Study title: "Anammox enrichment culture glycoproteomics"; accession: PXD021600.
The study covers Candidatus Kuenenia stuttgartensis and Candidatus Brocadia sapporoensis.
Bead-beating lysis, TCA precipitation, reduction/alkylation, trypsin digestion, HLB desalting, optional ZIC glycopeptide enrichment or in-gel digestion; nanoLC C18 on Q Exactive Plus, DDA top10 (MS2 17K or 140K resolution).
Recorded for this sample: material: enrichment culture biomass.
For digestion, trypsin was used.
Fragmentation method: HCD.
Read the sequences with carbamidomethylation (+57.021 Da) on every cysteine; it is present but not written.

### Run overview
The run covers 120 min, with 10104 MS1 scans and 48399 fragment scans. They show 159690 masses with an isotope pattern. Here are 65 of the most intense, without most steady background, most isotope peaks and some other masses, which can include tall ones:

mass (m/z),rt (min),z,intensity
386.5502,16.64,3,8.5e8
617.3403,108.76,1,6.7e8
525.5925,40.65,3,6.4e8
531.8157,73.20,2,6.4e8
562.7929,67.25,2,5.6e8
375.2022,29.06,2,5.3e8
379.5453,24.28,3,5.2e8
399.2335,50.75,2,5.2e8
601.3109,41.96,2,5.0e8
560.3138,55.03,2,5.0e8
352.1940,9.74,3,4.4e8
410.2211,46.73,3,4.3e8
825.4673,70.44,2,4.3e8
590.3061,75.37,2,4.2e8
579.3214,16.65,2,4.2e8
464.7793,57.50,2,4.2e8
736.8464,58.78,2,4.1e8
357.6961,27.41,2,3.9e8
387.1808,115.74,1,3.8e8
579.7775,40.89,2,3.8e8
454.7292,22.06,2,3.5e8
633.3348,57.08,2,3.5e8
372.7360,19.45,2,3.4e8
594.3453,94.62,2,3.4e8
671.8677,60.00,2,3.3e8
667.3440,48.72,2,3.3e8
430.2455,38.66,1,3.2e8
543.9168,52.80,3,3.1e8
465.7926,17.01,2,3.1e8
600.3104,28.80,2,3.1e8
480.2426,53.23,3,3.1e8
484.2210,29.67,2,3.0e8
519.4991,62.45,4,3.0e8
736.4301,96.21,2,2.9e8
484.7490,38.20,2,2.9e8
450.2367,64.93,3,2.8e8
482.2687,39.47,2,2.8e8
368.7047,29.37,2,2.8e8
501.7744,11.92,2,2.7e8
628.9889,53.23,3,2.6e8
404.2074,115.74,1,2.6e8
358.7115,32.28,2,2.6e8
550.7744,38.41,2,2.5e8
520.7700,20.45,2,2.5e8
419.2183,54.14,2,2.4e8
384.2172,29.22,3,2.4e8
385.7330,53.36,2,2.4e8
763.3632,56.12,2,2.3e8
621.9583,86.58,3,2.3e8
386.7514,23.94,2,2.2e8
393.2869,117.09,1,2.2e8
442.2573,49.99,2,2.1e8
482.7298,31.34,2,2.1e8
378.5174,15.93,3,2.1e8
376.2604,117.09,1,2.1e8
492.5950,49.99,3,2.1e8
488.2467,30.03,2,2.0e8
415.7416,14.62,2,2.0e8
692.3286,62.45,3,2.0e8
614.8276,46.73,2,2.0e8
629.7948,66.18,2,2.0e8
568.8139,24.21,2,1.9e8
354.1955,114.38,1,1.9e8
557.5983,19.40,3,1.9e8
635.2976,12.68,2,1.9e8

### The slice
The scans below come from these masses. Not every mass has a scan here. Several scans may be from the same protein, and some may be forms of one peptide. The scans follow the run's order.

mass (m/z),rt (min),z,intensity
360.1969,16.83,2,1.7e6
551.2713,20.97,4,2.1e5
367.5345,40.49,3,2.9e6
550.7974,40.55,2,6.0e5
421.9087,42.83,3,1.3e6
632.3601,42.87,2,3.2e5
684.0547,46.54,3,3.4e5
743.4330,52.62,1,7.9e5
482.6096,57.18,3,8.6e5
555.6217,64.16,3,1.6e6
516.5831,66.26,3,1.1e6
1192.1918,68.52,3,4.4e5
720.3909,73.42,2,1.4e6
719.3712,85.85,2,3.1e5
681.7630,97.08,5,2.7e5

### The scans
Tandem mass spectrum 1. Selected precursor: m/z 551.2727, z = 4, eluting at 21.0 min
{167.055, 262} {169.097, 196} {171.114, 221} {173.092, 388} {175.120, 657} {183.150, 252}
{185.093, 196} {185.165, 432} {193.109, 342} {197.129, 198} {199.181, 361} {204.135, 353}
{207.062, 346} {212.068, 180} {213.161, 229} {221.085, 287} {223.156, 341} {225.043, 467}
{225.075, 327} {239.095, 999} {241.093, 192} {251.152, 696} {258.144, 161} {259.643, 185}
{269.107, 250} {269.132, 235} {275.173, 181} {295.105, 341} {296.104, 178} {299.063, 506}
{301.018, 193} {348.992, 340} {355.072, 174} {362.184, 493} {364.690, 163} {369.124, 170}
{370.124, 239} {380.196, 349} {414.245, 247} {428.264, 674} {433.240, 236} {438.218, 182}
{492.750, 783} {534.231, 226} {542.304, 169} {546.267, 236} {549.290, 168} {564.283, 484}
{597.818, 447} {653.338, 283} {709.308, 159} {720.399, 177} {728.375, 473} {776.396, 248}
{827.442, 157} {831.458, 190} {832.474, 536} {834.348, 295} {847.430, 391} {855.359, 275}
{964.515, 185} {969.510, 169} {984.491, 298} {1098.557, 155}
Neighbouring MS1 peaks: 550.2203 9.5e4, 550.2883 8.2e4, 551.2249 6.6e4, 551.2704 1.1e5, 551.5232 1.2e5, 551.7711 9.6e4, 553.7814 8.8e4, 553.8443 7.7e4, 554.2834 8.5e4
Possible sequences:
1. HLEPSNDSQPIHADTQKER (confidence 99%)
Source protein: Putative sodium/calcium/potassium exchanger NCKX1 (KsCSTR_45780, Q1PWF7, Kuenenia stuttgartiensis)
Fragment matches:
y1 +R	175.120
y6	776.396
y7 +A	847.430
y8 +H	984.491
y8²⁺	492.750
y9²⁺ +I	549.290
y10²⁺ +P	597.818
b2 +HL	251.152
b3 +E	380.196
b5 +PS	564.283
y3-H2O	414.245
y4-H2O	542.304
y11-NH3²⁺	653.338
b3-H2O	362.184
b5-H2O	546.267
a2	223.156

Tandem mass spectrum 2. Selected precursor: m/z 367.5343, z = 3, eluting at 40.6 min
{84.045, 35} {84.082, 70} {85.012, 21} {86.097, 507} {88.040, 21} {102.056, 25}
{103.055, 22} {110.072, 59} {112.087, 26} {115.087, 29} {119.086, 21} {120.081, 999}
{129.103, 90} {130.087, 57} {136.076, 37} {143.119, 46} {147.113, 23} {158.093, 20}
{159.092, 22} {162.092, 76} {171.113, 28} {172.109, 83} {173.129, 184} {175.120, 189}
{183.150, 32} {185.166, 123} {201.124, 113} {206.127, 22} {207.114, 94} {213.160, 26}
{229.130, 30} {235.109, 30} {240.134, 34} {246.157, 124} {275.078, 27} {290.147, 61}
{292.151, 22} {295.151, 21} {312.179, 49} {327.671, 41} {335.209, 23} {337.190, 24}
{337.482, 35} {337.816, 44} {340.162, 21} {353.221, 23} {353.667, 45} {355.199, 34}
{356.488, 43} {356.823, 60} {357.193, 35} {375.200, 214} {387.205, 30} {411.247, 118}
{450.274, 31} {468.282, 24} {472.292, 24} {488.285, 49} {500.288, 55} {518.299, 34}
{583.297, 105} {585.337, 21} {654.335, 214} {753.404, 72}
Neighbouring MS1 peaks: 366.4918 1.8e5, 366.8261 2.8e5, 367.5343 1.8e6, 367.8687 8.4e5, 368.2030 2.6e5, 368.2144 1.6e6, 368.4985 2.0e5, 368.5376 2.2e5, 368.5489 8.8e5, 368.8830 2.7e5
Possible sequences:
1. FSLVAGDVHR (confidence 99%)
Source protein: Exported protein (KsCSTR_23350, A0A6G7GQS5, Kuenenia stuttgartiensis)
Fragment matches:
y1 +R	175.120
y2 +H	312.179
y3 +V	411.247
y3²⁺	206.127
y5 +GD	583.297
y5²⁺	292.151
y6 +A	654.335
y6²⁺	327.671
y7 +V	753.404
b2 +FS	235.109
b5 +LVA	518.299
y1-NH3	158.093
y2-NH3	295.151
b5-H2O	500.288
a2	207.114
int. VA-CO	143.119
int. VA	171.113
int. SL-CO	173.129
int. LV-CO	185.166
int. SL	201.124
int. LV	213.160
Imm-L/I	86.097
Imm-D	88.040
Imm-H	110.072
Imm-R-NH3	112.087
Imm-F	120.081

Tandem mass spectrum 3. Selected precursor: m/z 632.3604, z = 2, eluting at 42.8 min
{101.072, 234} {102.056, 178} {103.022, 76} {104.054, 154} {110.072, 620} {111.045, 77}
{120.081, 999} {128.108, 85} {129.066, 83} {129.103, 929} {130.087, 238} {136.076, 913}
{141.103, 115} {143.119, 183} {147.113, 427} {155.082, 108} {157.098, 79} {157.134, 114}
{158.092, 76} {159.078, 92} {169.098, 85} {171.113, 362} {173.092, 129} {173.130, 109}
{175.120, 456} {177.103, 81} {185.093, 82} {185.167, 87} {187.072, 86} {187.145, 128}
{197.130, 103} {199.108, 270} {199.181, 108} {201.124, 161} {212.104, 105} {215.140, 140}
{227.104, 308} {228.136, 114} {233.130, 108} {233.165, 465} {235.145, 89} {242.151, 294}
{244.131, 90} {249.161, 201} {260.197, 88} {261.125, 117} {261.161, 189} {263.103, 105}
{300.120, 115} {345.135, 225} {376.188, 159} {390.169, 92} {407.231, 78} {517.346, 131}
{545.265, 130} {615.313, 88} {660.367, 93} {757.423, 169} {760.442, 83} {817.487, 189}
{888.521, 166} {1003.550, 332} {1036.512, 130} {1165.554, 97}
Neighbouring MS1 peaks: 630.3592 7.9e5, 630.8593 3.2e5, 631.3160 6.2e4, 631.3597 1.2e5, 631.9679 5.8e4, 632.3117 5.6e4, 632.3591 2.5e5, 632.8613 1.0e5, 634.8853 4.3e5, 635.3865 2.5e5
Possible sequences:
1. LFDASNVTIRK (confidence 99%)
Source protein: Exported protein (KsCSTR_23350, A0A6G7GQS5, Kuenenia stuttgartiensis)
Fragment matches:
y1 +K	147.113
y4 +TIR	517.346
y7 +SNV	817.487
y8 +A	888.521
y9 +D	1003.550
b2 +LF	261.161
b3 +D	376.188
y1-H2O	129.103
y1-NH3	130.087
a2	233.165
Imm-F	120.081

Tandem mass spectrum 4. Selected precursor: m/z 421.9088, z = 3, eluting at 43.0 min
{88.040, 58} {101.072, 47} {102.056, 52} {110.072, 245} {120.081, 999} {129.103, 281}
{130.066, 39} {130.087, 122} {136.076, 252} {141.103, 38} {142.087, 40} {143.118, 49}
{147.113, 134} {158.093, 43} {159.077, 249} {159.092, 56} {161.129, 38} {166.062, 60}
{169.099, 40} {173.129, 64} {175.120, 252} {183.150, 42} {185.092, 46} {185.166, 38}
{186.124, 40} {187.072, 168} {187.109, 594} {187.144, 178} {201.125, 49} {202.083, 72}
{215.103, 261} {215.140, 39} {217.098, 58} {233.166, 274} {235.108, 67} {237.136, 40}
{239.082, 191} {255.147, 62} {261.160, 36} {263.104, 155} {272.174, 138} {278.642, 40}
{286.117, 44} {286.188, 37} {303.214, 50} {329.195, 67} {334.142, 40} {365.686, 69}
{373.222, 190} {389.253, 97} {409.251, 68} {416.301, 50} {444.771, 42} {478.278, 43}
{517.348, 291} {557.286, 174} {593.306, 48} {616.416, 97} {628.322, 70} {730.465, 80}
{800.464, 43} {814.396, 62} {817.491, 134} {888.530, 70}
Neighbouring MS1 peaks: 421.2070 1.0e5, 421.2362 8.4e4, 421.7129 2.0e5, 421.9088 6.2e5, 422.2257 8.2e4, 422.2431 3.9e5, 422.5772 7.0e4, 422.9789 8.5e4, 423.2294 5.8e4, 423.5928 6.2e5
The same neutral mass as scan 3, at another charge and at about the same time. Recurring here: that scan's b2, y1, y4, y7 and y8.
Possible sequences:
1. LFDASNVTIRK (confidence 99%)
Source protein: Exported protein (KsCSTR_23350, A0A6G7GQS5, Kuenenia stuttgartiensis)
Fragment matches:
y1 +K	147.113
y2 +R	303.214
y3 +I	416.301
y4 +T	517.348
y5 +V	616.416
y6 +N	730.465
y7 +S	817.491
y7²⁺	409.251
y8 +A	888.530
y8²⁺	444.771
b2 +LF	261.160
y1-H2O	129.103
y1-NH3	130.087
y2-NH3	286.188
y7-NH3	800.464
a2	233.166
int. FDA	334.142
Imm-D	88.040
Imm-F	120.081

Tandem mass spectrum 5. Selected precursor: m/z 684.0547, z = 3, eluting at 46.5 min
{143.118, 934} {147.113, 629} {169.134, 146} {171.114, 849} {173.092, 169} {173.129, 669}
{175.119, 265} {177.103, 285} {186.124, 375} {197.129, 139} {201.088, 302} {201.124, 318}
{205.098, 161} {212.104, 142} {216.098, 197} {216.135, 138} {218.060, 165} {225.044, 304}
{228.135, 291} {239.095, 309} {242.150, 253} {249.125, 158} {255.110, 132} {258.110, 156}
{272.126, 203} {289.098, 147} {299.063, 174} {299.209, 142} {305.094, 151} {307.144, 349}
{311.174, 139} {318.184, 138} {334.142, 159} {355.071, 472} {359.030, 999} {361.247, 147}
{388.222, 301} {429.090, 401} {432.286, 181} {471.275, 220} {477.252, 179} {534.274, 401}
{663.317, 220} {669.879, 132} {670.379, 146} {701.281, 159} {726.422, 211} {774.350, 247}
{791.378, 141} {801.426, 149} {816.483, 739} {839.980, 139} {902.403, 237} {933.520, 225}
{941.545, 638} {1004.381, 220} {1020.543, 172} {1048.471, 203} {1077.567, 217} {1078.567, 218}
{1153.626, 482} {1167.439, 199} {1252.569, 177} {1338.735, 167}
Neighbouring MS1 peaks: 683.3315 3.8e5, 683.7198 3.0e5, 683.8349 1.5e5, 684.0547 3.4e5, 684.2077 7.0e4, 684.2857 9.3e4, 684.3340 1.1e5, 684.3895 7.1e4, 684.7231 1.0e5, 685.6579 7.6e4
Possible sequences: no peptide assigned
Some peaks fit a peptide that may have been co-isolated: IGFEQQEGGLCK, charge 2, m/z 683.33; its peaks: y1 147.113, b2 171.114, y2 307.144, b3 318.184, y4 477.252, y5 534.274, y6 663.317, y9 1048.471, y11 1252.569

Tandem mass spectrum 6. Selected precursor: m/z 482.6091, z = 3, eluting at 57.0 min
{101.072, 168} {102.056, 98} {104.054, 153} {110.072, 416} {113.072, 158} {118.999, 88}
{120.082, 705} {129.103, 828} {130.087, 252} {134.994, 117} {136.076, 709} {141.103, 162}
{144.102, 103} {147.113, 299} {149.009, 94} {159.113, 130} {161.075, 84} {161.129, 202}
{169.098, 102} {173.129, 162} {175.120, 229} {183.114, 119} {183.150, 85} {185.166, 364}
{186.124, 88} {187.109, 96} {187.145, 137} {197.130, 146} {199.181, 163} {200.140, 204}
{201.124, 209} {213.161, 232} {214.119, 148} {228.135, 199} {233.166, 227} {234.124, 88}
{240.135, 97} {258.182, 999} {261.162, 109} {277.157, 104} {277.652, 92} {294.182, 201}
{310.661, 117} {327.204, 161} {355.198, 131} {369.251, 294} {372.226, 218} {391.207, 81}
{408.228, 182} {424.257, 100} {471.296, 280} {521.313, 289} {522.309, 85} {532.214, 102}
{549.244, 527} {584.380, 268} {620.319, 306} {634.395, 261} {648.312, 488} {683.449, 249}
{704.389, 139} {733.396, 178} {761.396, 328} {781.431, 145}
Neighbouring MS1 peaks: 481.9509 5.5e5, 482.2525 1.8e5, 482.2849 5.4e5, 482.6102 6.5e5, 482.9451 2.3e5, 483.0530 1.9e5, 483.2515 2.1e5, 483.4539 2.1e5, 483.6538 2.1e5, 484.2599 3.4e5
Possible sequences:
1. QKQDVNVLLNFK (confidence 85%)
Source protein: Exported protein (KsCSTR_23350, A0A6G7GQS5, Kuenenia stuttgartiensis)
Fragment matches:
y1 +K	147.113
y2 +F	294.182
y3 +N	408.228
y4 +L	521.313
y4²⁺	261.162
y5 +L	634.395
y7²⁺ +NV	424.257
y1-H2O	129.103
y1-NH3	130.087
y2-NH3	277.157
b2-NH3	240.135
a1	101.072
Imm-F	120.082

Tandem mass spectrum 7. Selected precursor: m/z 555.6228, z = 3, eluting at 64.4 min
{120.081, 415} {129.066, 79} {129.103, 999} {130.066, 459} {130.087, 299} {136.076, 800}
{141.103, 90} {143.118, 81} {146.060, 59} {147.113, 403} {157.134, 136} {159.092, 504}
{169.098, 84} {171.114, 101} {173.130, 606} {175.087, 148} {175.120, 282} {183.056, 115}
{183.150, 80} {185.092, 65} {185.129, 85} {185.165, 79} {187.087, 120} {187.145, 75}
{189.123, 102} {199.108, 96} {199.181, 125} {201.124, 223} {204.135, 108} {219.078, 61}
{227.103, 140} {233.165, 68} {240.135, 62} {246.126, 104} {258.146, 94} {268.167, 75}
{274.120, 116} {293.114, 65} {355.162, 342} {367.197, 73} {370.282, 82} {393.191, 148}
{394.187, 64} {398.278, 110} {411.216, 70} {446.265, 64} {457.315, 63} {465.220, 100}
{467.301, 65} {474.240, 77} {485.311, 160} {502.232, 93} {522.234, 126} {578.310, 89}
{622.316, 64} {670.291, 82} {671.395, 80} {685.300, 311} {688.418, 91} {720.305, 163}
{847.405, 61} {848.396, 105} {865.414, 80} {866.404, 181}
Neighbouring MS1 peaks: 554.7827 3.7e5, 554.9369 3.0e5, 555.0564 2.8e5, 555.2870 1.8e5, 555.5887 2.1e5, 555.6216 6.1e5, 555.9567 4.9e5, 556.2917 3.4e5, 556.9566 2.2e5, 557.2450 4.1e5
Possible sequences: unassigned

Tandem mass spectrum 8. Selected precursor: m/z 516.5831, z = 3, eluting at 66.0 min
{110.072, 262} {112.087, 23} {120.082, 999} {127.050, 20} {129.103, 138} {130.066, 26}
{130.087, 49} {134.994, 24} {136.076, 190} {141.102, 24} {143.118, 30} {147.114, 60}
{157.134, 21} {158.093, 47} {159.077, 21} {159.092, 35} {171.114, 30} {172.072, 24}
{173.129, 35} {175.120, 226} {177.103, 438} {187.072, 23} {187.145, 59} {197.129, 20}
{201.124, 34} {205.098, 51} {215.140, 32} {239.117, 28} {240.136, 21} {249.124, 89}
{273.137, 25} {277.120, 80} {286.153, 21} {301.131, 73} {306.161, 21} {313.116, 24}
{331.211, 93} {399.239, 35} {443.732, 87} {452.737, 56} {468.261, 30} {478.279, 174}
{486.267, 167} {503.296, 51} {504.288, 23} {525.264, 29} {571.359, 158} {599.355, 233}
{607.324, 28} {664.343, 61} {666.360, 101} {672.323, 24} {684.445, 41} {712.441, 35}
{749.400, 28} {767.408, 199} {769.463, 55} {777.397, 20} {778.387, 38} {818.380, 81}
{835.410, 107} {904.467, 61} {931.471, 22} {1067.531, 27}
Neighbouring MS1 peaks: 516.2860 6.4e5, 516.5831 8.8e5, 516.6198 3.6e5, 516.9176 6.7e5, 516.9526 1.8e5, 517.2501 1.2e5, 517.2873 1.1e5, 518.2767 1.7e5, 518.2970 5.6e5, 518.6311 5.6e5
Possible sequences:
1. GFFEYHTYSLQR (confidence 99%)
Source protein: Exported protein (KsCSTR_23350, A0A6G7GQS5, Kuenenia stuttgartiensis)
Fragment matches:
y1 +R	175.120
y4 +SLQ	503.296
y5 +Y	666.360
y6 +T	767.408
y7 +H	904.467
y7²⁺	452.737
y8 +Y	1067.531
y10²⁺ +FE	672.323
b2 +GF	205.098
y1-NH3	158.093
y2-NH3	286.153
y3-NH3	399.239
y4-NH3	486.267
y6-H2O	749.400
y7-H2O²⁺	443.732
y8-H2O²⁺	525.264
a2	177.103
int. SL-CO	173.129
int. SL	201.124
int. HT	239.117
int. FE-CO	249.124
int. YH-CO	273.137
int. FE	277.120
int. YH	301.131
Imm-H	110.072
Imm-R-NH3	112.087
Imm-F	120.082
Imm-Y	136.076
Another precursor seems to contribute: RLESILGNGEFGVR, charge 3, m/z 516.29; its peaks: y3 331.211, y4 478.279, b5 599.355, y5 607.324, y6 664.343, b6 712.441, b7 769.463, y7 778.387, y8 835.410

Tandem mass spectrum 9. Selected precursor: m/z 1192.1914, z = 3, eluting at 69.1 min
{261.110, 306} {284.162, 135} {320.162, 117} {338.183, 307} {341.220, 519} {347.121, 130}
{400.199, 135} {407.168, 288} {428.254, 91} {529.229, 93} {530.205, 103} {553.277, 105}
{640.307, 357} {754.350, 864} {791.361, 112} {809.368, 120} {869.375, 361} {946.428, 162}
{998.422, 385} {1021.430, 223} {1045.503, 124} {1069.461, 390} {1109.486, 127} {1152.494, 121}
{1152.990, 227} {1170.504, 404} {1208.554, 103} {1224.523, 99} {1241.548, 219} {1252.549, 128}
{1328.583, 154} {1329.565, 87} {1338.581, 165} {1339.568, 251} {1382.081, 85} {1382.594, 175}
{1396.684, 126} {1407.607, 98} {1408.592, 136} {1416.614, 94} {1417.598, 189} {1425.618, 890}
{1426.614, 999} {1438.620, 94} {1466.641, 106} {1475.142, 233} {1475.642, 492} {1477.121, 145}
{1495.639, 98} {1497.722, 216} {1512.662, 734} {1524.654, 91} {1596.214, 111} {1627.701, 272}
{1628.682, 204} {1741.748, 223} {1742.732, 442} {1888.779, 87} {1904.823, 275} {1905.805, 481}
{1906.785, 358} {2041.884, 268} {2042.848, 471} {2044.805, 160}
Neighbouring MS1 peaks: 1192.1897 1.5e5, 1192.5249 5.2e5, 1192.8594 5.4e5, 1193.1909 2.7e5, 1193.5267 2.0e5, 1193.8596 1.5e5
Possible sequences: no reliable match

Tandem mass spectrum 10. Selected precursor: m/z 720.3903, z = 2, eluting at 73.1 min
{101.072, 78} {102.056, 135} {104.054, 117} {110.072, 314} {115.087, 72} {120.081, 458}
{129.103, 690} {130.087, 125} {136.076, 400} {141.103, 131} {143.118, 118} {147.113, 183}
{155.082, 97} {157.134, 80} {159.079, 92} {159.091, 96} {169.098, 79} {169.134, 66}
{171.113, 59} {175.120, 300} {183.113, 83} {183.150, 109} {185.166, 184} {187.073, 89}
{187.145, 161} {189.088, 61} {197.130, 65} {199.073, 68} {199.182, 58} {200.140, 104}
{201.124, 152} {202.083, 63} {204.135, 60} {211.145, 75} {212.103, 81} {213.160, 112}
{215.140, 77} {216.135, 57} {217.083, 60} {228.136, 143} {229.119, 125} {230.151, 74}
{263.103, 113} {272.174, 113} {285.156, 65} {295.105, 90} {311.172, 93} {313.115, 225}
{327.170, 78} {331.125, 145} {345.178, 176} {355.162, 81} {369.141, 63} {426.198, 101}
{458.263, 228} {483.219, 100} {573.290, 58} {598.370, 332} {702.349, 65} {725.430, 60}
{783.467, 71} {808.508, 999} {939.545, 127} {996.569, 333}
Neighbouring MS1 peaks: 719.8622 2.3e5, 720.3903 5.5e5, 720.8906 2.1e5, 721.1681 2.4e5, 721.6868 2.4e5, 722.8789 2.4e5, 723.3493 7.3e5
Possible sequences:
1. ESNLGMPIPGGVIR (confidence 99%)
Source protein: Exported protein (KsCSTR_23350, A0A6G7GQS5, Kuenenia stuttgartiensis)
Fragment matches:
y1 +R	175.120
y6	598.370
y8 +PI	808.508
y9 +M	939.545
y10 +G	996.569
b2 +ES	217.083
b3 +N	331.125
b2-H2O	199.073
b3-H2O	313.115
b4-H2O	426.198
b5-H2O	483.219
a1	102.056
a2	189.088
int. PGG	212.103
int. NLG	285.156
int. PGGV	311.172
Imm-M	104.054

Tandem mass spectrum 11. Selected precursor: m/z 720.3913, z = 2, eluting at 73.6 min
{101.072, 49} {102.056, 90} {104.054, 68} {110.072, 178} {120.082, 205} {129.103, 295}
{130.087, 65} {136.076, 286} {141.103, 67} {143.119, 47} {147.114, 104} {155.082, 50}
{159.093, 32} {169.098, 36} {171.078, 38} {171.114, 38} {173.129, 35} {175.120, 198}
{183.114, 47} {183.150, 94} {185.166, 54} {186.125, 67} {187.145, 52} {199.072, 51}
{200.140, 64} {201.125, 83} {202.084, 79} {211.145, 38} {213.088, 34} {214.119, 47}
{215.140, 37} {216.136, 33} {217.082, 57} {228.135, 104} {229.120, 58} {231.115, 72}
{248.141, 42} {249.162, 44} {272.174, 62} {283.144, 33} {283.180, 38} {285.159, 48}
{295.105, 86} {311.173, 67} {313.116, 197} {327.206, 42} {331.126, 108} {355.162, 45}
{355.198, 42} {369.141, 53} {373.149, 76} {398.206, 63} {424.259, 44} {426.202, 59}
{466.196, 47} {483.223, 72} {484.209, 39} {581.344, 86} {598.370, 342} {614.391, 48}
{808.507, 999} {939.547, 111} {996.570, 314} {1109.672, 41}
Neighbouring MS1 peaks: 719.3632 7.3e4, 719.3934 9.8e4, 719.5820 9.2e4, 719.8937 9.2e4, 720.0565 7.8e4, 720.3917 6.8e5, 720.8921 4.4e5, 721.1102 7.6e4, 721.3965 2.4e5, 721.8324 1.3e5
Same precursor as scan 10 and at about the same time. The peaks in common include that scan's b2, b3, y1, y6, y8, y9 and y10.
Possible sequences:
1. ESNLGMPIPGGVIR (confidence 99%)
Source protein: Exported protein (KsCSTR_23350, A0A6G7GQS5, Kuenenia stuttgartiensis)
Fragment matches:
y1 +R	175.120
y6	598.370
y8 +PI	808.507
y9 +M	939.547
y10 +G	996.570
b2 +ES	217.082
b3 +N	331.126
y6-NH3	581.344
b2-H2O	199.072
b3-H2O	313.116
b4-H2O	426.202
b5-H2O	483.223
b5-NH3	484.209
a1	102.056
int. LG-CO	143.119
int. PG	155.082
int. LG	171.114
int. PI-CO	183.150
int. NL-CO	200.140
int. SN	202.084
int. PI	211.145
int. GGV	214.119
int. NL	228.135
int. NLG	285.159
int. PGGV	311.173
int. GGVI	327.206
int. PGGVI	424.259
Imm-M	104.054

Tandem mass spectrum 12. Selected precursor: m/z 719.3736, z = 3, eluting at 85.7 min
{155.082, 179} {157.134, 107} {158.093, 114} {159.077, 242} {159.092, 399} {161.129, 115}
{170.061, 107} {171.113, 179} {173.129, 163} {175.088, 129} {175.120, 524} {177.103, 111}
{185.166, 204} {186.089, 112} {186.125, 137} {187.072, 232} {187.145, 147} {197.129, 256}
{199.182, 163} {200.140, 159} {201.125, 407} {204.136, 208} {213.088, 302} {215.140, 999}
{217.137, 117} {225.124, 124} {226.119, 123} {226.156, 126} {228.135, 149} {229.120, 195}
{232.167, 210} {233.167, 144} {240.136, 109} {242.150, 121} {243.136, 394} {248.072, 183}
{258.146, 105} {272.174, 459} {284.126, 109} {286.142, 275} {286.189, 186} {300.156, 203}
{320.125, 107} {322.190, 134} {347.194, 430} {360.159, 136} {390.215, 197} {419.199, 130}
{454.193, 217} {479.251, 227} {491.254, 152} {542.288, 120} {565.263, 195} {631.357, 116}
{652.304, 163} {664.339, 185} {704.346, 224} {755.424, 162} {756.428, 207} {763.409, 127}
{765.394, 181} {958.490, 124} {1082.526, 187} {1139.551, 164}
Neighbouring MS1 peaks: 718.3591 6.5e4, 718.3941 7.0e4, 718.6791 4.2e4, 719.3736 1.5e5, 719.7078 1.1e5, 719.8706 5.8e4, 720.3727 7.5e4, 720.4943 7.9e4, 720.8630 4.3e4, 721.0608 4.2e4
Possible sequences: no reliable match

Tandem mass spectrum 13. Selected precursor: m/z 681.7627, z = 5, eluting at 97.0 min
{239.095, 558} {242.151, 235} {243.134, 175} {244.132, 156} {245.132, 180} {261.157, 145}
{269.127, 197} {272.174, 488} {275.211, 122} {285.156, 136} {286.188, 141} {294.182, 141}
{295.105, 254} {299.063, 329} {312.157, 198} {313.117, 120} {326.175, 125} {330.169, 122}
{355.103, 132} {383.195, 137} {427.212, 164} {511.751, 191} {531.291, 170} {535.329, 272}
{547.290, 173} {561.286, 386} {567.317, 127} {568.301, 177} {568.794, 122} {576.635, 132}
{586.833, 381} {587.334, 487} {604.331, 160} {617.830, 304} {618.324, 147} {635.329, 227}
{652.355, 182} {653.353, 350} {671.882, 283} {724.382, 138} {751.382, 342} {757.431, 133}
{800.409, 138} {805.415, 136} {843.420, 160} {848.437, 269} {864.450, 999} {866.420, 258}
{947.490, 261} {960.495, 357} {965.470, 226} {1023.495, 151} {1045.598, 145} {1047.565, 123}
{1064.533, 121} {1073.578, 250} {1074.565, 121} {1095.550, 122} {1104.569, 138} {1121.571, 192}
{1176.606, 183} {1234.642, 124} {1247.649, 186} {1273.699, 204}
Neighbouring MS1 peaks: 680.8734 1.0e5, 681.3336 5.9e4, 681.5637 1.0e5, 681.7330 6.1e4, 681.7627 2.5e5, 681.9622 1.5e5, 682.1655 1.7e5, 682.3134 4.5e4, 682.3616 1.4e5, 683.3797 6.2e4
Possible sequences:
1. NHKEEDIVVGIVETLPGNWSIISNSHPYKK selected as M+1 (confidence 90%)
Source protein: Exported protein (KsCSTR_23350, A0A6G7GQS5, Kuenenia stuttgartiensis)
Fragment matches:
y2 +KK	275.211
y4 +PY	535.329
y8	960.495
y9 +I	1073.578
y11 +SI	1273.699
y15²⁺	864.450
y15³⁺	576.635
b8	965.470
b9 +V	1064.533
b10 +G	1121.571
b10²⁺	561.286
b11 +I	1234.642
b11²⁺	617.830
int. PGN	269.127
int. VET-H2O	312.157
int. VET	330.169

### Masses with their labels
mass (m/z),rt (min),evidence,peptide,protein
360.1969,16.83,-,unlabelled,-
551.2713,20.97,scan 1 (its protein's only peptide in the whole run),HLEPSNDSQPIHADTQKER,Putative sodium/calcium/potassium exchanger NCKX1 (Q1PWF7) (rests on one peptide)
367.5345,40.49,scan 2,FSLVAGDVHR,Exported protein (A0A6G7GQS5)
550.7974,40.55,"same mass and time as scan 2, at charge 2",FSLVAGDVHR,Exported protein (A0A6G7GQS5)
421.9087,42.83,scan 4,LFDASNVTIRK,Exported protein (A0A6G7GQS5)
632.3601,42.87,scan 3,LFDASNVTIRK,Exported protein (A0A6G7GQS5)
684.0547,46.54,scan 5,unlabelled,-
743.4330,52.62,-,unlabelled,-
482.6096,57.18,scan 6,QKQDVNVLLNFK,Exported protein (A0A6G7GQS5)
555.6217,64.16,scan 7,unlabelled,-
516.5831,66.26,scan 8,GFFEYHTYSLQR,Exported protein (A0A6G7GQS5)
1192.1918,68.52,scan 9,unlabelled,-
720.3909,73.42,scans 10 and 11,ESNLGMPIPGGVIR,Exported protein (A0A6G7GQS5)
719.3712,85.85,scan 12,unlabelled,-
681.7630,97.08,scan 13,NHKEEDIVVGIVETLPGNWSIISNSHPYKK selected as M+1,Exported protein (A0A6G7GQS5)

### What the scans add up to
- Scans 2, 3, 4, 6, 8, 10, 11 and 13: 6 peptides of Exported protein (KsCSTR_23350, A0A6G7GQS5, Kuenenia stuttgartiensis). These scans cover residues 233-242, 269-280, 294-304, 324-335, 339-352 and 416-445 of its 473 residues.